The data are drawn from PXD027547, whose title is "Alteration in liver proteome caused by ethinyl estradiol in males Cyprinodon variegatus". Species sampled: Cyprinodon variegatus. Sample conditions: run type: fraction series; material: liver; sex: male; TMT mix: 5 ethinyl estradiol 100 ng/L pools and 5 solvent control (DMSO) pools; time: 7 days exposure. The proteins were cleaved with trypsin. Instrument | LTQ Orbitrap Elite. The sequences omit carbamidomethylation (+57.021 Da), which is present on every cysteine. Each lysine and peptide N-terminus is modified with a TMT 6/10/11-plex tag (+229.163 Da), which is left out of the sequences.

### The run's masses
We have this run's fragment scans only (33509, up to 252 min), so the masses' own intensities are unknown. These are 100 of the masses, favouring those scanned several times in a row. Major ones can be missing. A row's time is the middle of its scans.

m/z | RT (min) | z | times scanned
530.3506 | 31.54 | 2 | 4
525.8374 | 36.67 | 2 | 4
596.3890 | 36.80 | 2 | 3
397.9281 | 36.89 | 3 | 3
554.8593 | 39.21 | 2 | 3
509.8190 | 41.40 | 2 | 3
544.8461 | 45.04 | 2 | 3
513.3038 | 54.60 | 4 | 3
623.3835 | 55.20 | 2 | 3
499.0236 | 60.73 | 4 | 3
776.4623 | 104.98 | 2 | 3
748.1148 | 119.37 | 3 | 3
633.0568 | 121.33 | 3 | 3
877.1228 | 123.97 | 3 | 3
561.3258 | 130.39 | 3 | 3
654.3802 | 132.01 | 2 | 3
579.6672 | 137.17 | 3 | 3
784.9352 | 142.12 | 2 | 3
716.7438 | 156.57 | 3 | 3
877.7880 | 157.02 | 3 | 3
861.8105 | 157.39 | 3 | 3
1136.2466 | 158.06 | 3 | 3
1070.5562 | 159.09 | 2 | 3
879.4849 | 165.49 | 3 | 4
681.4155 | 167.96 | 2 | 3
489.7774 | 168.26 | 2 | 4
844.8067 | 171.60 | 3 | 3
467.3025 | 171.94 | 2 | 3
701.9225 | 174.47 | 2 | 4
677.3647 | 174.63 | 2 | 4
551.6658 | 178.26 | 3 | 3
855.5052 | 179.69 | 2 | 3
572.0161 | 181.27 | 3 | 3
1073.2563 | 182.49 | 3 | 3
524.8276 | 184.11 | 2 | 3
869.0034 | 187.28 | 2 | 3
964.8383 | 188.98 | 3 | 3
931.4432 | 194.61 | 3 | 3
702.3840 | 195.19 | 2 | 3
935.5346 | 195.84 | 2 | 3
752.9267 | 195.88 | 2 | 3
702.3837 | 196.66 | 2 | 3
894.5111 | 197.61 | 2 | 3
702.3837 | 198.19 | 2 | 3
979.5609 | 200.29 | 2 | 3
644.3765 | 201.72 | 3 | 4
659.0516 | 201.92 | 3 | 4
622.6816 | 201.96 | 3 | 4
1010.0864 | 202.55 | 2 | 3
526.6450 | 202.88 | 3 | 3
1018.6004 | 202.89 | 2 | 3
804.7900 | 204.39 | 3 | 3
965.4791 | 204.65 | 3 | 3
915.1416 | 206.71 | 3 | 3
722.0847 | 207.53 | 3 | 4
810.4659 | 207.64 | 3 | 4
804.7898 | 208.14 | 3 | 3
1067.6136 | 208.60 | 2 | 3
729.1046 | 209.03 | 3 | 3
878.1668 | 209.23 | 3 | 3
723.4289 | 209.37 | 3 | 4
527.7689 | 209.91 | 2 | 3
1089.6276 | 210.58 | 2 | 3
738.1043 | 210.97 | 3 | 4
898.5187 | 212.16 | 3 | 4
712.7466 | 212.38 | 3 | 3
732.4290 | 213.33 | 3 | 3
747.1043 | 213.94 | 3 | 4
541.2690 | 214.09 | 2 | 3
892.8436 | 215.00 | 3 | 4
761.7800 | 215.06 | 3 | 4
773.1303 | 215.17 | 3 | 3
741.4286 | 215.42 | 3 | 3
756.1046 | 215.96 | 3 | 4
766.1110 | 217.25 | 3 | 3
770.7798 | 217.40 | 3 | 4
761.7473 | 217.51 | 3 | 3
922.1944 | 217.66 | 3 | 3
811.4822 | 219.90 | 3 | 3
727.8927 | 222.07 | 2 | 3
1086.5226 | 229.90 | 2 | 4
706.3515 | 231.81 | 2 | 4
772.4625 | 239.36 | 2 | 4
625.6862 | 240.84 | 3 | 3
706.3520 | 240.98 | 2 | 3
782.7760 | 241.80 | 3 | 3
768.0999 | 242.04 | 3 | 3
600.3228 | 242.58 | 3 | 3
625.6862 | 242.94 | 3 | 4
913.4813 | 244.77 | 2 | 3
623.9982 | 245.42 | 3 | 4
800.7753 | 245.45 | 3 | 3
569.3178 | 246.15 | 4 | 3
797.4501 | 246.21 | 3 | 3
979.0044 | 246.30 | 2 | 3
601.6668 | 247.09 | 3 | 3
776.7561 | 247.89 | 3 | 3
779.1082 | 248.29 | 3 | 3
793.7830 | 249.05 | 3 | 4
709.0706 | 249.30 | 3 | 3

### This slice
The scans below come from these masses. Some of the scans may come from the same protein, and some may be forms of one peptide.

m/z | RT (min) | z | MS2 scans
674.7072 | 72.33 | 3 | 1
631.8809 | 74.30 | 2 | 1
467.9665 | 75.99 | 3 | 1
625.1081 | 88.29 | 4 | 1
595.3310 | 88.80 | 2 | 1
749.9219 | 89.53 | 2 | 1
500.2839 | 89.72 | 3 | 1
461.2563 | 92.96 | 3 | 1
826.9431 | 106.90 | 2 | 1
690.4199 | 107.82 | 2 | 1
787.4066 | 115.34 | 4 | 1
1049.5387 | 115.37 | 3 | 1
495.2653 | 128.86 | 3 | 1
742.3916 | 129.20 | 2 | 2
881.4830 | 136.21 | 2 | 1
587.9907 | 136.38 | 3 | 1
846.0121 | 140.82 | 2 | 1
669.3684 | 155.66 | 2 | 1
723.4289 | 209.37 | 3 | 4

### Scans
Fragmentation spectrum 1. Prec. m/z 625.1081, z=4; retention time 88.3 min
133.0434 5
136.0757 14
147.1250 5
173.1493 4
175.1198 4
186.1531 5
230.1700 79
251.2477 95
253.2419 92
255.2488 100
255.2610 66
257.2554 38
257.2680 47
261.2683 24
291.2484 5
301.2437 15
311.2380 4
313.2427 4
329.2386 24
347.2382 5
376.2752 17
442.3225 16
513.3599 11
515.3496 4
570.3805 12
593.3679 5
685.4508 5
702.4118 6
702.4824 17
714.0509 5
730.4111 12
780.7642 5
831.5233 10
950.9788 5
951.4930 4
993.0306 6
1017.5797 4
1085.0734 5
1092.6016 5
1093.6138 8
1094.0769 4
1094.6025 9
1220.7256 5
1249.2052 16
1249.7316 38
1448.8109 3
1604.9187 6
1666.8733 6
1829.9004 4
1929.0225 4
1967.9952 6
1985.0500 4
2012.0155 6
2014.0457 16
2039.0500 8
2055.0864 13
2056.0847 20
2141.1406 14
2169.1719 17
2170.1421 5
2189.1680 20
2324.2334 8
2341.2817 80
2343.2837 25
Hits:
- VIAGCYTEKGEEGLRK (99%)
Source protein: Retinol dehydrogenase 7-like (A0A3Q2CP54)
Annotated peaks: 133.0434 immonium C(cam) | 136.0757 immonium Y | 230.1700 cleaved tag | 301.2437 a1 | 329.2386 b1 | 376.2752 y1 | 442.3225 b2 | 513.3599 b3 | 515.3496 y2-17 | 570.3805 b4 | 685.4508 y4-17 | 702.4118 a5 | 702.4824 y4 | 730.4111 b5 | 831.5233 y5 | 993.0306 y13(2+) | 1017.5797 y7 | 1249.2052 precursor(2+) | 1666.8733 b11 | 1985.0500 y13 | 2039.0500 y14-17 | 2056.0847 y14 | 2169.1719 y15

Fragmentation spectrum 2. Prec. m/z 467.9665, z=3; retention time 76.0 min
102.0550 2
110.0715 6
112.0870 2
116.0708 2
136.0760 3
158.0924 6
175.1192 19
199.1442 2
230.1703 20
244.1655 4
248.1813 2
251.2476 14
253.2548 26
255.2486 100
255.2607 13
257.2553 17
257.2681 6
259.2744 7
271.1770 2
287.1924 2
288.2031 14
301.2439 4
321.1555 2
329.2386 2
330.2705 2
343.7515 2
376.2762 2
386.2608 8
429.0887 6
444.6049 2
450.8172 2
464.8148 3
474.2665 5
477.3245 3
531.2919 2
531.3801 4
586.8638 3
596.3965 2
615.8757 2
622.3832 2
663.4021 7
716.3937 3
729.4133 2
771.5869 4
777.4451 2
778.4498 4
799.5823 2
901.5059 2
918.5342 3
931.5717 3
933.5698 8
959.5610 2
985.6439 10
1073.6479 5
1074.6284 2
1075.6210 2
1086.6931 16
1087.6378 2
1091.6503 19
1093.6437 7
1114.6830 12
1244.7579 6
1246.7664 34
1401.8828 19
Hits:
- VKLEGELR (99%)
Source protein: Keratin 5 (A0A3Q2DBD7) (or a close relative)
Annotated peaks: 102.0550 immonium E | 112.0870 immonium R-17 | 158.0924 y1-17 | 175.1192 y1 | 230.1703 cleaved tag | 271.1770 y2-17 | 288.2031 y2 | 301.2439 a1 | 329.2386 b1 | 343.7515 b2(2+) | 464.8148 b4(2+) | 474.2665 y4 | 716.3937 y6 | 771.5869 a3 | 799.5823 b3 | 985.6439 b5 | 1073.6479 y7 | 1086.6931 a6 | 1114.6830 b6 | 1401.8828 precursor

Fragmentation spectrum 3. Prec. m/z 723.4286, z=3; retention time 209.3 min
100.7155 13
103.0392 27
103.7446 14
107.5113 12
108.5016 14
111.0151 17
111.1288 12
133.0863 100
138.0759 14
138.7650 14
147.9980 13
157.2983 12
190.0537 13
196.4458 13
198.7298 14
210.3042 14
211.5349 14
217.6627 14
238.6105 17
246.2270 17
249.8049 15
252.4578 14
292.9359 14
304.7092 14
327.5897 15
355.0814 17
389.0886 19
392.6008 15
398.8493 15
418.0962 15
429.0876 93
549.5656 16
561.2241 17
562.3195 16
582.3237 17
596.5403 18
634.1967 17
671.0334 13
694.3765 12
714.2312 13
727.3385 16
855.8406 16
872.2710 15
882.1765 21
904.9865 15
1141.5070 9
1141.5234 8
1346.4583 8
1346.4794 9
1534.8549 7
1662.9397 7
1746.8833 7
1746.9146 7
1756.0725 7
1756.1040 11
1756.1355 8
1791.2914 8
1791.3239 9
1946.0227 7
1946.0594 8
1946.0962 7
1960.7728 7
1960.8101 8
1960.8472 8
Hits: no reliable match

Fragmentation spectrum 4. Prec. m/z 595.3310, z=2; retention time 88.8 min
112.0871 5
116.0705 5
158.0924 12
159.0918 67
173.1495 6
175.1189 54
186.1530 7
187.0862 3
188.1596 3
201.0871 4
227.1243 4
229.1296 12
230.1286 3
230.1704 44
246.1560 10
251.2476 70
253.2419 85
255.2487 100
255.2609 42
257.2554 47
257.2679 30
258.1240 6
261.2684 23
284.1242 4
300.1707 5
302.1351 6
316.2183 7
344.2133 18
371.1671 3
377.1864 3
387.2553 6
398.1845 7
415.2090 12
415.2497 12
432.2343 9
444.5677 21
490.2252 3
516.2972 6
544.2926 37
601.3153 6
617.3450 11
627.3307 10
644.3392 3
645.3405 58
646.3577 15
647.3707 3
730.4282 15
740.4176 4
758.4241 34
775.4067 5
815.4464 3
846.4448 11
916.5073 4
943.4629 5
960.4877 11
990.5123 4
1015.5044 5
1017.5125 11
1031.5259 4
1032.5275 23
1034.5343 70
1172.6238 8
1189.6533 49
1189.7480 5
Hits:
- NAETLWAR (99%)
Source protein: Retinol dehydrogenase 7-like (A0A3Q2CP54)
Annotated peaks: 112.0871 immonium R-17 | 158.0924 y1-17 | 159.0918 immonium W | 175.1189 y1 | 229.1296 y2-17 | 230.1704 cleaved tag | 246.1560 y2 | 284.1242 internal AET-18 | 302.1351 internal AET | 316.2183 a1 | 344.2133 b1 | 387.2553 a2 | 415.2090 y3-17 | 415.2497 b2 | 432.2343 y3 | 516.2972 a3 | 544.2926 b3 | 617.3450 a4 | 627.3307 b4-18 | 645.3405 b4 | 730.4282 a5 | 740.4176 b5-18 | 758.4241 b5 | 775.4067 y6 | 846.4448 y7 | 1189.6533 precursor

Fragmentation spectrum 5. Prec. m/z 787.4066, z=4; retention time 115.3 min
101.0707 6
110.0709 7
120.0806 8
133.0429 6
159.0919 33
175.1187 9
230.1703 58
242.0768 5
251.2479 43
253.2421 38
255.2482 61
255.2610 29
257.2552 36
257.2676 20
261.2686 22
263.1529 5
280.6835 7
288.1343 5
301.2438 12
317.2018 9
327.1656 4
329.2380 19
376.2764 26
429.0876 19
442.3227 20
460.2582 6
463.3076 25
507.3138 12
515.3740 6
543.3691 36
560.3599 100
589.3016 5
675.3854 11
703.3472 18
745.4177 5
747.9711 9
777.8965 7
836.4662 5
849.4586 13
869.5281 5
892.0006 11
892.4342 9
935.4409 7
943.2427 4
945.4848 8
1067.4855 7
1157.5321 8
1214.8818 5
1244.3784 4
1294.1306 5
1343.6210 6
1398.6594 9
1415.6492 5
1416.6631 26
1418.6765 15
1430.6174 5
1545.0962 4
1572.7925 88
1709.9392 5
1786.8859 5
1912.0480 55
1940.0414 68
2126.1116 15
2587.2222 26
Hits:
- VLTPTQVQSRPTCIEWEGCDPSK (99%)
Source protein: Phosphatidylethanolamine binding protein 1 (A0A3Q2D9X0)
Annotated peaks: 101.0707 immonium Q | 133.0429 immonium C(cam) | 159.0919 immonium W | 230.1703 cleaved tag | 280.6835 y3(2+) | 301.2438 a1 | 327.1656 internal PTQ | 329.2380 b1 | 376.2764 y1 | 442.3227 b2 | 463.3076 y2 | 515.3740 a3 | 543.3691 b3 | 560.3599 y3 | 675.3854 y4 | 849.4586 b13(2+) | 869.5281 b6 | 892.4342 y6 | 1294.1306 b20(2+) | 1912.0480 a15 | 1940.0414 b15 | 2126.1116 b16 | 2587.2222 b20

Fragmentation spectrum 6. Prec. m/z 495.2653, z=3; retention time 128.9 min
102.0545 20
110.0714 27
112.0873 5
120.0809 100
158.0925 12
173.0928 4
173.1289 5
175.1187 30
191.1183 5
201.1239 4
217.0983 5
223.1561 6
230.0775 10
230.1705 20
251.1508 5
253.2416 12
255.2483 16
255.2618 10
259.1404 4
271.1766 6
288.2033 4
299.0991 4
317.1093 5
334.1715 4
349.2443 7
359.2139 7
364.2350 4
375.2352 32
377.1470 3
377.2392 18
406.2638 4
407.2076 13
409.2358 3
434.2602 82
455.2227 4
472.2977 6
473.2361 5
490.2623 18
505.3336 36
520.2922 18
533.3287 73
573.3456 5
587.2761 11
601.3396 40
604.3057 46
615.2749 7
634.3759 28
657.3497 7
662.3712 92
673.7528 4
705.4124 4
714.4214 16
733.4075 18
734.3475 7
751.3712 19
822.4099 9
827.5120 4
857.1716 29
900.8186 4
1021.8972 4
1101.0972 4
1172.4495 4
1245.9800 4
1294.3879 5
Hits:
- FGVEAFNDSLR (99%)
Source protein: Retinol dehydrogenase 7-like (A0A3Q2CP54)
Annotated peaks: 102.0545 immonium E | 112.0873 immonium R-17 | 120.0809 immonium F | 158.0925 y1-17 | 173.1289 internal SL-28 | 175.1187 y1 | 201.1239 internal SL | 230.0775 internal ND | 230.1705 cleaved tag | 271.1766 y2-17 | 288.2033 y2 | 299.0991 internal NDS-18 | 317.1093 internal NDS | 349.2443 a1 | 375.2352 y3 | 377.1470 internal FND | 377.2392 b1 | 406.2638 a2 | 434.2602 b2 | 473.2361 y4-17 | 490.2623 y4 | 505.3336 a3 | 533.3287 b3 | 587.2761 y5-17 | 604.3057 y5 | 634.3759 a4 | 662.3712 b4 | 705.4124 a5 | 733.4075 b5 | 734.3475 y6-17 | 751.3712 y6 | 822.4099 y7

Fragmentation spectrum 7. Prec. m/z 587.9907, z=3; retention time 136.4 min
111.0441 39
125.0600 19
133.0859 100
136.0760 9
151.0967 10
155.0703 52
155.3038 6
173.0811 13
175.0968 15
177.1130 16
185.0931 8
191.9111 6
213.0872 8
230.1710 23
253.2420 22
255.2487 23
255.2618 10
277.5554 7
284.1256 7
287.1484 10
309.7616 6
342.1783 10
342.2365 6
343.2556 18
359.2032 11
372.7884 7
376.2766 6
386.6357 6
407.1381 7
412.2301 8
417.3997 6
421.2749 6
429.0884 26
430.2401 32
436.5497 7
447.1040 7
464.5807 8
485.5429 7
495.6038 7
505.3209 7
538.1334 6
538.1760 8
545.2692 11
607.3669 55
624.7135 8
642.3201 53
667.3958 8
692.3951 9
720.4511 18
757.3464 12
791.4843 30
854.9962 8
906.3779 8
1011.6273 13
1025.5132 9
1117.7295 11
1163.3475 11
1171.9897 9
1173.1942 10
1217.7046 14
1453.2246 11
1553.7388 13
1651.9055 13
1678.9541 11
Hits:
- LYTLALTDPDAPSR (99%)
Source protein: Phosphatidylethanolamine binding protein 1 (A0A3Q2D9X0)
Annotated peaks: 136.0760 immonium Y | 230.1710 cleaved tag | 284.1256 internal PDA | 342.1783 y3-17 | 343.2556 b1 | 359.2032 y3 | 412.2301 y4-18 | 430.2401 y4 | 545.2692 y5 | 607.3669 b3 | 642.3201 y6 | 720.4511 b4 | 757.3464 y7 | 791.4843 b5 | 1217.7046 b9

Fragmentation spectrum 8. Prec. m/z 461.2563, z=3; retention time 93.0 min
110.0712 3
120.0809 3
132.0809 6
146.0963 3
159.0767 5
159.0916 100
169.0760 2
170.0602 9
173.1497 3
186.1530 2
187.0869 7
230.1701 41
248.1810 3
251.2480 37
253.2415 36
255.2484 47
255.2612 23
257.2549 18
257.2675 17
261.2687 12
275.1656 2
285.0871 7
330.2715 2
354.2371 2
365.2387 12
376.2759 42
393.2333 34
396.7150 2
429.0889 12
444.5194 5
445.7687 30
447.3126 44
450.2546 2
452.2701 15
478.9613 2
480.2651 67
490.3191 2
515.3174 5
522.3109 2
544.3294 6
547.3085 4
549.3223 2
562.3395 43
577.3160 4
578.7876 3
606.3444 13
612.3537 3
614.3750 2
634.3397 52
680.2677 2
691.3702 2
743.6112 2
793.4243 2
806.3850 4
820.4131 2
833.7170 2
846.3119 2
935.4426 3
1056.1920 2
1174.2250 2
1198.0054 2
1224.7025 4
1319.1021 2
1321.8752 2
Hits:
- YSPGWDAK (99%)
Source protein: Retinol dehydrogenase 7-like (A0A3Q2CP54)
Annotated peaks: 159.0916 immonium W | 230.1701 cleaved tag | 365.2387 a1 | 376.2759 y1 | 393.2333 b1 | 447.3126 y2 | 452.2701 a2 | 480.2651 b2 | 544.3294 y3-18 | 549.3223 a3 | 562.3395 y3 | 577.3160 b3 | 606.3444 a4 | 634.3397 b4 | 820.4131 b5 | 935.4426 b6

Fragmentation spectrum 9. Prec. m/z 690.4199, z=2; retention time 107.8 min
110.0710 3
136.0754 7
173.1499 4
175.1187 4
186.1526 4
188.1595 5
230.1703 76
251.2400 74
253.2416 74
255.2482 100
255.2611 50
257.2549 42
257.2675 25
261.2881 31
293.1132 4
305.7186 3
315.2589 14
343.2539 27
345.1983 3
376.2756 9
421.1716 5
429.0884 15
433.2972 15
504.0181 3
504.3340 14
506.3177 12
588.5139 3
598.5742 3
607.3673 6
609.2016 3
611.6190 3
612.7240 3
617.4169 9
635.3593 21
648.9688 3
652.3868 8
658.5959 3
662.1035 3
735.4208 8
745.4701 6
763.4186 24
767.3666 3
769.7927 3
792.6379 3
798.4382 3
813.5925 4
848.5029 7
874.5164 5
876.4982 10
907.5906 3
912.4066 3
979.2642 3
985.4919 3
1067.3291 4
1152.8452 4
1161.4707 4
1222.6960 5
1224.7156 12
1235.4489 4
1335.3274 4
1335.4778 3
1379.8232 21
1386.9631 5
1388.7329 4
Hits:
- LYEQLAGK (99%)
Source protein: Phosphatidylethanolamine binding protein 1 (A0A3Q2D9X0)
Annotated peaks: 136.0754 immonium Y | 230.1703 cleaved tag | 315.2589 a1 | 343.2539 b1 | 376.2756 y1 | 421.1716 internal YEQ | 433.2972 y2 | 504.3340 y3 | 506.3177 b2 | 607.3673 a3 | 617.4169 y4 | 635.3593 b3 | 735.4208 a4 | 745.4701 y5 | 763.4186 b4 | 848.5029 a5 | 874.5164 y6 | 876.4982 b5 | 1379.8232 precursor

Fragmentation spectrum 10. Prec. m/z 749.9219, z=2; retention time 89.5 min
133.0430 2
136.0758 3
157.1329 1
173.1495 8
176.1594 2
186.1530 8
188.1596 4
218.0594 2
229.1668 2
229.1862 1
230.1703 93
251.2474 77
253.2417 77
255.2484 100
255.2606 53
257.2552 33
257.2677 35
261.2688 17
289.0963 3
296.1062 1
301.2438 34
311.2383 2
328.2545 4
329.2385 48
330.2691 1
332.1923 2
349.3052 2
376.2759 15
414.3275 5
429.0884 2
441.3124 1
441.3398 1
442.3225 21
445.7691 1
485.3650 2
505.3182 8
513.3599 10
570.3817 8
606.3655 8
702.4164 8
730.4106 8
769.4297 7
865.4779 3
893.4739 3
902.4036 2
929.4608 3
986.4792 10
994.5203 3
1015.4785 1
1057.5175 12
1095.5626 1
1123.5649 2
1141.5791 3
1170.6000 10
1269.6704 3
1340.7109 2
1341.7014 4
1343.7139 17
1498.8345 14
Against scan 1, this peptide measures about 998.57 Da lighter. The peaks in common include scan 1's b1, b2, b3, b4, b5 and y1. Shifted by that mass: scan 1's y13 to 986.4792 (y6 here), y14 to 1057.5175 (y7 here), y15 to 1170.6000 (y8 here).
Hits:
- VIAGCYTEK (99%)
Source protein: Retinol dehydrogenase 7-like (A0A3Q2CP54)
Annotated peaks: 133.0430 immonium C(cam) | 136.0758 immonium Y | 230.1703 cleaved tag | 289.0963 internal AGC | 301.2438 a1 | 329.2385 b1 | 376.2759 y1 | 414.3275 a2 | 442.3225 b2 | 485.3650 a3 | 505.3182 y2 | 513.3599 b3 | 570.3817 b4 | 606.3655 y3 | 702.4164 a5 | 730.4106 b5 | 769.4297 y4 | 865.4779 a6 | 893.4739 b6 | 929.4608 y5 | 986.4792 y6 | 994.5203 b7 | 1057.5175 y7 | 1095.5626 a8 | 1123.5649 b8 | 1170.6000 y8 | 1498.8345 precursor

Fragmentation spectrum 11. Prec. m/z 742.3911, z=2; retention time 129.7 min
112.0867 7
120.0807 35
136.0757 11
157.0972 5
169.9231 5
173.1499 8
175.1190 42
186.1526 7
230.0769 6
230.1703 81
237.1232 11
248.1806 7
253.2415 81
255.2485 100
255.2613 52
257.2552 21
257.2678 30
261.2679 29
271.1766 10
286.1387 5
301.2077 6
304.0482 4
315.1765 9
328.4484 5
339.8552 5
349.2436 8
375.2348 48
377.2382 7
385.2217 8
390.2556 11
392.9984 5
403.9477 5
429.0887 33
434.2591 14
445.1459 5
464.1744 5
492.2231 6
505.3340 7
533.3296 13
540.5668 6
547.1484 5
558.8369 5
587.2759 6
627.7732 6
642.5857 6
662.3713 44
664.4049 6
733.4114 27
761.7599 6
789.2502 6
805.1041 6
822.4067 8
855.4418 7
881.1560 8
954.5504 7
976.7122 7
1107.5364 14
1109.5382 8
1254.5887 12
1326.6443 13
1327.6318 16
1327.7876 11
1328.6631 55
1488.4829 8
The same neutral mass as scan 6, at another charge. Recurring here: that scan's b1, b2, b3, b4, b5, y1, y3 and y7.
Hits:
- FGVEAFNDSLR (99%)
Source protein: Retinol dehydrogenase 7-like (A0A3Q2CP54)
Annotated peaks: 112.0867 immonium R-17 | 120.0807 immonium F | 175.1190 y1 | 230.1703 cleaved tag | 271.1766 y2-17 | 286.1387 internal GVE | 349.2436 a1 | 375.2348 y3 | 377.2382 b1 | 434.2591 b2 | 464.1744 internal FNDS | 505.3340 a3 | 533.3296 b3 | 587.2759 y5-17 | 662.3713 b4 | 733.4114 b5 | 822.4067 y7 | 1107.5364 y10 | 1109.5382 b8

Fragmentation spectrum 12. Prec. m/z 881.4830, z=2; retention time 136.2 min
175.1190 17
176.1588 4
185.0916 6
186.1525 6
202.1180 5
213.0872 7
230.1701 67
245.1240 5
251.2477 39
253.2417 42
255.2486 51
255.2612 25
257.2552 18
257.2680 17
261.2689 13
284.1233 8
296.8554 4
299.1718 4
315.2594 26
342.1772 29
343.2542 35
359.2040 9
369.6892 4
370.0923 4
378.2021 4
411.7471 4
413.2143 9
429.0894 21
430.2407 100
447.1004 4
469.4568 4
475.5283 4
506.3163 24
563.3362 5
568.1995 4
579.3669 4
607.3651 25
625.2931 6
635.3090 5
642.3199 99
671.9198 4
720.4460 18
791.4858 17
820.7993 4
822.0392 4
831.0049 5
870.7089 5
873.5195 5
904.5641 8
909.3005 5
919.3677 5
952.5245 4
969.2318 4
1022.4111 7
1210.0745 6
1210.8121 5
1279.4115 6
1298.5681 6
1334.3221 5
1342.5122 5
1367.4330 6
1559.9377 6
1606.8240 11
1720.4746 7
The same neutral mass as scan 7, at another charge and at about the same time. Shared peaks include scan 7's b1, b3, b4, b5, y3, y4 and y6.
Hits:
- LYTLALTDPDAPSR (99%)
Source protein: Phosphatidylethanolamine binding protein 1 (A0A3Q2D9X0)
Annotated peaks: 175.1190 y1 | 185.0916 internal PS | 213.0872 internal DP | 230.1701 cleaved tag | 245.1240 y2-17 | 284.1233 internal PDA | 315.2594 a1 | 342.1772 y3-17 | 343.2542 b1 | 359.2040 y3 | 378.2021 internal YTL | 413.2143 y4-17 | 430.2407 y4 | 506.3163 b2 | 579.3669 a3 | 607.3651 b3 | 625.2931 y6-17 | 642.3199 y6 | 720.4460 b4 | 791.4858 b5 | 904.5641 b6

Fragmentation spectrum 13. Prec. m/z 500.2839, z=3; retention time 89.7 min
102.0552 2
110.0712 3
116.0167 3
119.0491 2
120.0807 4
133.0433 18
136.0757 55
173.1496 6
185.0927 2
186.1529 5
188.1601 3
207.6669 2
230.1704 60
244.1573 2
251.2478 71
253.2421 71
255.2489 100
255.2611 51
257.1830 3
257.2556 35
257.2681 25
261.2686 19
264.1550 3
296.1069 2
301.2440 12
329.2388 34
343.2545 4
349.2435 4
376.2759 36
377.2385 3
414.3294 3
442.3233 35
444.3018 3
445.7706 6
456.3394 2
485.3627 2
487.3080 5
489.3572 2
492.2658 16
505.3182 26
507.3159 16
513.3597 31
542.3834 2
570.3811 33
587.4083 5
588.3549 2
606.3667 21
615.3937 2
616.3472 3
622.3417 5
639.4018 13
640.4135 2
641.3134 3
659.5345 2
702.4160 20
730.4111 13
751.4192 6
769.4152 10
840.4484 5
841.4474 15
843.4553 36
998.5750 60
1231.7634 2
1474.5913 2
Same neutral mass as scan 10, in a different charge state and at about the same time. Shared peaks include that scan's b1, b2, b3, b4, b5, y1, y2 and y3.
Hits:
- VIAGCYTEK (99%)
Source protein: Retinol dehydrogenase 7-like (A0A3Q2CP54)
Annotated peaks: 102.0552 immonium E | 133.0433 immonium C(cam) | 136.0757 immonium Y | 230.1704 cleaved tag | 244.1573 y2-18(2+) | 301.2440 a1 | 329.2388 b1 | 376.2759 y1 | 414.3294 a2 | 442.3233 b2 | 485.3627 a3 | 487.3080 y2-18 | 505.3182 y2 | 513.3597 b3 | 542.3834 a4 | 570.3811 b4 | 588.3549 y3-18 | 606.3667 y3 | 702.4160 a5 | 730.4111 b5 | 751.4192 y4-18

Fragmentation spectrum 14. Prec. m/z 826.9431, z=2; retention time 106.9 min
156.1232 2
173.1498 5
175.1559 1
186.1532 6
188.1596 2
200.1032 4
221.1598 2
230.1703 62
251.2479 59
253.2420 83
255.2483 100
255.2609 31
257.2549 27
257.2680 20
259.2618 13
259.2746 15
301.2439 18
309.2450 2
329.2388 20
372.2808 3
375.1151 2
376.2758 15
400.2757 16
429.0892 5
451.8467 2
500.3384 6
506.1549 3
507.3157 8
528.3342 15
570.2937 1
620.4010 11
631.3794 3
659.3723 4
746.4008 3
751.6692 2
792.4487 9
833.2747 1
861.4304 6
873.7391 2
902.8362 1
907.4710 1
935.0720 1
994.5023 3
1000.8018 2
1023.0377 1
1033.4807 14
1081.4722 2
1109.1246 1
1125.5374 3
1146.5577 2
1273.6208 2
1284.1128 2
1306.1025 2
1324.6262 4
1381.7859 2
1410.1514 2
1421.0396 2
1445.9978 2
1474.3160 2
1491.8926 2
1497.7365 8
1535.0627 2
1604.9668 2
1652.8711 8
Hits:
- VAQMSDGDLMK (99%)
Source protein: Retinol dehydrogenase 7-like (A0A3Q2CP54)
Annotated peaks: 230.1703 cleaved tag | 301.2439 a1 | 329.2388 b1 | 372.2808 a2 | 375.1151 internal SDGD | 376.2758 y1 | 400.2757 b2 | 500.3384 a3 | 507.3157 y2 | 528.3342 b3 | 620.4010 y3 | 631.3794 a4 | 659.3723 b4 | 746.4008 b5 | 792.4487 y5 | 861.4304 b6 | 907.4710 y6 | 994.5023 y7 | 1033.4807 b8 | 1125.5374 y8 | 1146.5577 b9 | 1324.6262 y10 | 1652.8711 precursor

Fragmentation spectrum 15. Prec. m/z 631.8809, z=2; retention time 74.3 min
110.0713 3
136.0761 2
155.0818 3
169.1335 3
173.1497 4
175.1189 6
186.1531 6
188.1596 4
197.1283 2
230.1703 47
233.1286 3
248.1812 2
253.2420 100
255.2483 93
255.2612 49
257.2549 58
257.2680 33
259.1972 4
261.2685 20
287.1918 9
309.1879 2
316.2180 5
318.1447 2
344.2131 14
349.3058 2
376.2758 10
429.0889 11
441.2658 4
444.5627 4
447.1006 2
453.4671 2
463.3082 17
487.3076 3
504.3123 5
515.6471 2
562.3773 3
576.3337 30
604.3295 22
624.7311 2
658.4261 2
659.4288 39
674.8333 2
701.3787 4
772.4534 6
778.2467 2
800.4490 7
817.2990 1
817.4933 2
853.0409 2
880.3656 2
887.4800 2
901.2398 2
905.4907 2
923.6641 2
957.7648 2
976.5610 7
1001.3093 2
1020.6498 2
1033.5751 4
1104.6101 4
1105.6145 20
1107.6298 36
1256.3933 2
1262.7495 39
Hits:
- GGPYPVSK (99%)
Source protein: Retinol dehydrogenase 7-like (A0A3Q2CP54)
Annotated peaks: 136.0761 immonium Y | 230.1703 cleaved tag | 259.1972 a1 | 287.1918 b1 | 316.2180 a2 | 344.2131 b2 | 376.2758 y1 | 441.2658 b3 | 463.3082 y2 | 562.3773 y3 | 576.3337 a4 | 604.3295 b4 | 659.4288 y4 | 701.3787 b5 | 772.4534 a6 | 800.4490 b6 | 887.4800 b7 | 976.5610 y7 | 1262.7495 precursor

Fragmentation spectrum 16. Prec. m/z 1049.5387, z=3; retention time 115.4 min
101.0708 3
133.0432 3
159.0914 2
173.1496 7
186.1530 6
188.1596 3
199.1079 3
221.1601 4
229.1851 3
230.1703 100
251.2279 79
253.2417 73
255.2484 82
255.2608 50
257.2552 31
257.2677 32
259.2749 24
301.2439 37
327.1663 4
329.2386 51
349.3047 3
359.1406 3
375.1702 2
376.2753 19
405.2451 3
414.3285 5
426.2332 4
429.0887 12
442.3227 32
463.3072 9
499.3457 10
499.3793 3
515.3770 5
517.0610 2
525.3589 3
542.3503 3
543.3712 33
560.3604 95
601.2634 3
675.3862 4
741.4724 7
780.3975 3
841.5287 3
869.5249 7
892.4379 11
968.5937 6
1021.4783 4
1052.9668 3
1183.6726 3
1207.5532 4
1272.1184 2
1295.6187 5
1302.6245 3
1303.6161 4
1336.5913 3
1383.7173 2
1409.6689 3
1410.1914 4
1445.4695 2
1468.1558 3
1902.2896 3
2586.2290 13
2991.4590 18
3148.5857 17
The same neutral mass as scan 5, in a different charge state and at about the same time. Recurring here: scan 5's b2, b3, b6, y1, y2, y3, y4 and y6.
Hits:
- VLTPTQVQSRPTCIEWEGCDPSK (99%)
Source protein: Phosphatidylethanolamine binding protein 1 (A0A3Q2D9X0)
Annotated peaks: 101.0708 immonium Q | 133.0432 immonium C(cam) | 159.0914 immonium W | 230.1703 cleaved tag | 301.2439 a1 | 327.1663 internal PTQ | 329.2386 b1 | 359.1406 internal PTC | 375.1702 internal TCI | 376.2753 y1 | 414.3285 a2 | 426.2332 internal PTQV | 442.3227 b2 | 463.3072 y2 | 515.3770 a3 | 525.3589 b3-18 | 542.3503 y3-18 | 543.3712 b3 | 560.3604 y3 | 601.2634 internal PTCIE | 675.3862 y4 | 741.4724 b5 | 841.5287 a6 | 869.5249 b6 | 892.4379 y6 | 968.5937 b7 | 1021.4783 y7 | 1183.6726 b9 | 1207.5532 y8 | 1302.6245 y20(2+) | 1336.5913 y9 | 1409.6689 y22(2+) | 2586.2290 y20-18

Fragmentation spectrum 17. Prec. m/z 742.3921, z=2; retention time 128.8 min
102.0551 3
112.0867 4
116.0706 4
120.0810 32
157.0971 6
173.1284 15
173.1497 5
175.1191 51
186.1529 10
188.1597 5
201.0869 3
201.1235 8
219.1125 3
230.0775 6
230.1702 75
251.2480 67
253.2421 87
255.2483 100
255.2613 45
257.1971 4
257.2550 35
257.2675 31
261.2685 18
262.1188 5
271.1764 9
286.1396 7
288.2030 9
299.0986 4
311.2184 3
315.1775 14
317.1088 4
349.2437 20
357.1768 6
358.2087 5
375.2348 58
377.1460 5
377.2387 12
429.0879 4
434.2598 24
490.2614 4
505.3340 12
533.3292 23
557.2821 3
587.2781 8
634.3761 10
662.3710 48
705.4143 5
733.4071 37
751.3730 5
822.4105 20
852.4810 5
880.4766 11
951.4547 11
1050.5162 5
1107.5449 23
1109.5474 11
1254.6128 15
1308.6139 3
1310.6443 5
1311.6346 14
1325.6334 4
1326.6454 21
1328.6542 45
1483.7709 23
Same precursor as scan 11. Shared peaks include scan 11's b3, b4, b5, b8, y1, y3, y7 and y10.
Hits:
- FGVEAFNDSLR (99%)
Source protein: Retinol dehydrogenase 7-like (A0A3Q2CP54)
Annotated peaks: 102.0551 immonium E | 112.0867 immonium R-17 | 120.0810 immonium F | 175.1191 y1 | 230.1702 cleaved tag | 271.1764 y2-17 | 286.1396 internal GVE | 288.2030 y2 | 299.0986 internal NDS-18 | 317.1088 internal NDS | 349.2437 a1 | 357.1768 internal GVEA | 358.2087 y3-17 | 375.2348 y3 | 377.1460 internal FND | 377.2387 b1 | 434.2598 b2 | 490.2614 y4 | 505.3340 a3 | 533.3292 b3 | 587.2781 y5-17 | 634.3761 a4 | 662.3710 b4 | 705.4143 a5 | 733.4071 b5 | 751.3730 y6 | 822.4105 y7 | 852.4810 a6 | 880.4766 b6 | 951.4547 y8 | 1050.5162 y9 | 1107.5449 y10 | 1109.5474 b8 | 1483.7709 precursor

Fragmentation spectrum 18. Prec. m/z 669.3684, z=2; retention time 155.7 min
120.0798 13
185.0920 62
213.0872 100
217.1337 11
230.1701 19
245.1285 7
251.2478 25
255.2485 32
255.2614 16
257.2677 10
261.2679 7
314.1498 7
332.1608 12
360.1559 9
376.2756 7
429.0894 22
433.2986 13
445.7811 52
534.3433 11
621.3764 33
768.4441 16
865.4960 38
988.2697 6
Hits: not identified

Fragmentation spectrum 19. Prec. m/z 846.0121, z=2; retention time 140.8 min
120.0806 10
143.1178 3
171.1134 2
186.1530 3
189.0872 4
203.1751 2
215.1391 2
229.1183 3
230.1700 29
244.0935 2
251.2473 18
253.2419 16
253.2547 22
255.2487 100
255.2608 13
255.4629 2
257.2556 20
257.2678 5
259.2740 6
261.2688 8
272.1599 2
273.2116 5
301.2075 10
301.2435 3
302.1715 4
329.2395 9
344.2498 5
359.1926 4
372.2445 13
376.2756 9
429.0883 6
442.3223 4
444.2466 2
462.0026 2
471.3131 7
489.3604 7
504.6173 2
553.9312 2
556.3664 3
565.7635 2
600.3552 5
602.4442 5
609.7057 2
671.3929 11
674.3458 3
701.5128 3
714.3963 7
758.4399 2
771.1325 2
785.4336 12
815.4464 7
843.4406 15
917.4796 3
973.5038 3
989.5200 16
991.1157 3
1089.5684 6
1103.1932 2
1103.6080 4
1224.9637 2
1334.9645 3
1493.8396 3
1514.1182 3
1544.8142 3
Hits:
- AAVENEFVLLK (99%)
Source protein: Keratin 5 (A0A3Q2DBD7) (or a close relative)
Annotated peaks: 120.0806 immonium F | 230.1700 cleaved tag | 273.2116 a1 | 301.2075 b1 | 344.2498 a2 | 372.2445 b2 | 376.2756 y1 | 471.3131 b3 | 489.3604 y2 | 600.3552 b4 | 602.4442 y3 | 701.5128 y4 | 714.3963 b5 | 815.4464 a6 | 843.4406 b6 | 1089.5684 b8

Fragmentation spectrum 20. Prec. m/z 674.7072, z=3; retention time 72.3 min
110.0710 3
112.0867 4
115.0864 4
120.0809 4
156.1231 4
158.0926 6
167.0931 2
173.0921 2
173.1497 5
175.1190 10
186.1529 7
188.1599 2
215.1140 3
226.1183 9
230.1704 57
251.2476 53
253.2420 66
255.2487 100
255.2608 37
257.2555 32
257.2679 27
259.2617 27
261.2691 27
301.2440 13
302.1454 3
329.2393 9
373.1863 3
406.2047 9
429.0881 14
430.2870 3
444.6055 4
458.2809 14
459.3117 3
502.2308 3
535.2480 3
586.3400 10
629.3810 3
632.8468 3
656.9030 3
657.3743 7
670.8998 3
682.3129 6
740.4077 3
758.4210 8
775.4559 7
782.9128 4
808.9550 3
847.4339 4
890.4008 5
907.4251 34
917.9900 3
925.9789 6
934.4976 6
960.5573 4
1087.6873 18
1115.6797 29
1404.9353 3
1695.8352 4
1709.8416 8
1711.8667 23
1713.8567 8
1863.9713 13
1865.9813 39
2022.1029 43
Hits:
- VEQATKPQFESSGR (99%)
Source protein: RNA binding motif protein X-linked (A0A3Q2FP51)
Annotated peaks: 112.0867 immonium R-17 | 120.0809 immonium F | 158.0926 y1-17 | 175.1190 y1 | 215.1140 y2-17 | 230.1704 cleaved tag | 301.2440 a1 | 302.1454 y3-17 | 329.2393 b1 | 373.1863 internal PQF | 406.2047 y4 | 430.2870 a2 | 458.2809 b2 | 502.2308 internal PQFE | 535.2480 y5 | 586.3400 b3 | 629.3810 a4 | 632.8468 y9(2+) | 657.3743 b4 | 670.8998 b8(2+) | 682.3129 y6 | 740.4077 b5-18 | 758.4210 b5 | 782.9128 y12(2+) | 808.9550 b10(2+) | 847.4339 y13(2+) | 890.4008 y8-17 | 907.4251 y8 | 1087.6873 a6 | 1115.6797 b6 | 2022.1029 precursor

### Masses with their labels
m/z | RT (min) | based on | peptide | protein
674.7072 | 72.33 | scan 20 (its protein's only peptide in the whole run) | VEQATKPQFESSGR | RNA binding motif protein X-linked (A0A3Q2FP51) (rests on one peptide)
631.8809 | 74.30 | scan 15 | GGPYPVSK | Retinol dehydrogenase 7-like (A0A3Q2CP54)
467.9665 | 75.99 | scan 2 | VKLEGELR | Keratin 5 (A0A3Q2DBD7) (or a close relative)
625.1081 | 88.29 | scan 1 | VIAGCYTEKGEEGLRK | Retinol dehydrogenase 7-like (A0A3Q2CP54)
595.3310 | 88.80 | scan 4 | NAETLWAR | Retinol dehydrogenase 7-like (A0A3Q2CP54)
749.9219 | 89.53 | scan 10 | VIAGCYTEK | Retinol dehydrogenase 7-like (A0A3Q2CP54)
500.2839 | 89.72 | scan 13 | VIAGCYTEK | Retinol dehydrogenase 7-like (A0A3Q2CP54)
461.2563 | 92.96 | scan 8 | YSPGWDAK | Retinol dehydrogenase 7-like (A0A3Q2CP54)
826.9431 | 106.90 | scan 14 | VAQMSDGDLMK | Retinol dehydrogenase 7-like (A0A3Q2CP54)
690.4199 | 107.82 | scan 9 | LYEQLAGK | Phosphatidylethanolamine binding protein 1 (A0A3Q2D9X0)
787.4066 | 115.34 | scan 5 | VLTPTQVQSRPTCIEWEGCDPSK | Phosphatidylethanolamine binding protein 1 (A0A3Q2D9X0)
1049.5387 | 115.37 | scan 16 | VLTPTQVQSRPTCIEWEGCDPSK | Phosphatidylethanolamine binding protein 1 (A0A3Q2D9X0)
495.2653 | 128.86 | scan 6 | FGVEAFNDSLR | Retinol dehydrogenase 7-like (A0A3Q2CP54)
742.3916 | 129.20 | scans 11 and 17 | FGVEAFNDSLR | Retinol dehydrogenase 7-like (A0A3Q2CP54)
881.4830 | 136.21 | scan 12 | LYTLALTDPDAPSR | Phosphatidylethanolamine binding protein 1 (A0A3Q2D9X0)
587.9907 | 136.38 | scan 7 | LYTLALTDPDAPSR | Phosphatidylethanolamine binding protein 1 (A0A3Q2D9X0)
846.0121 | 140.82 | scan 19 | AAVENEFVLLK | Keratin 5 (A0A3Q2DBD7) (or a close relative)
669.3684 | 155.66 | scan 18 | no label | -
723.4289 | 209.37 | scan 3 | no label | -

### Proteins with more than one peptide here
- Scans 1, 4, 6, 8, 10, 11, 13, 14, 15 and 17: 7 peptides of Retinol dehydrogenase 7-like (A0A3Q2CP54). These scans cover residues 56-71, 173-191, 222-229, 254-264 and 282-289 of its 319 residues.
- Scans 2 and 19: 2 peptides of Keratin 5 (A0A3Q2DBD7). These scans cover residues 214-221 and 242-252 of its 535 residues.
- Scans 5, 7, 9, 12 and 16: 3 peptides of Phosphatidylethanolamine binding protein 1 (A0A3Q2D9X0). These scans cover residues 40-76 and 180-187 of its 187 residues.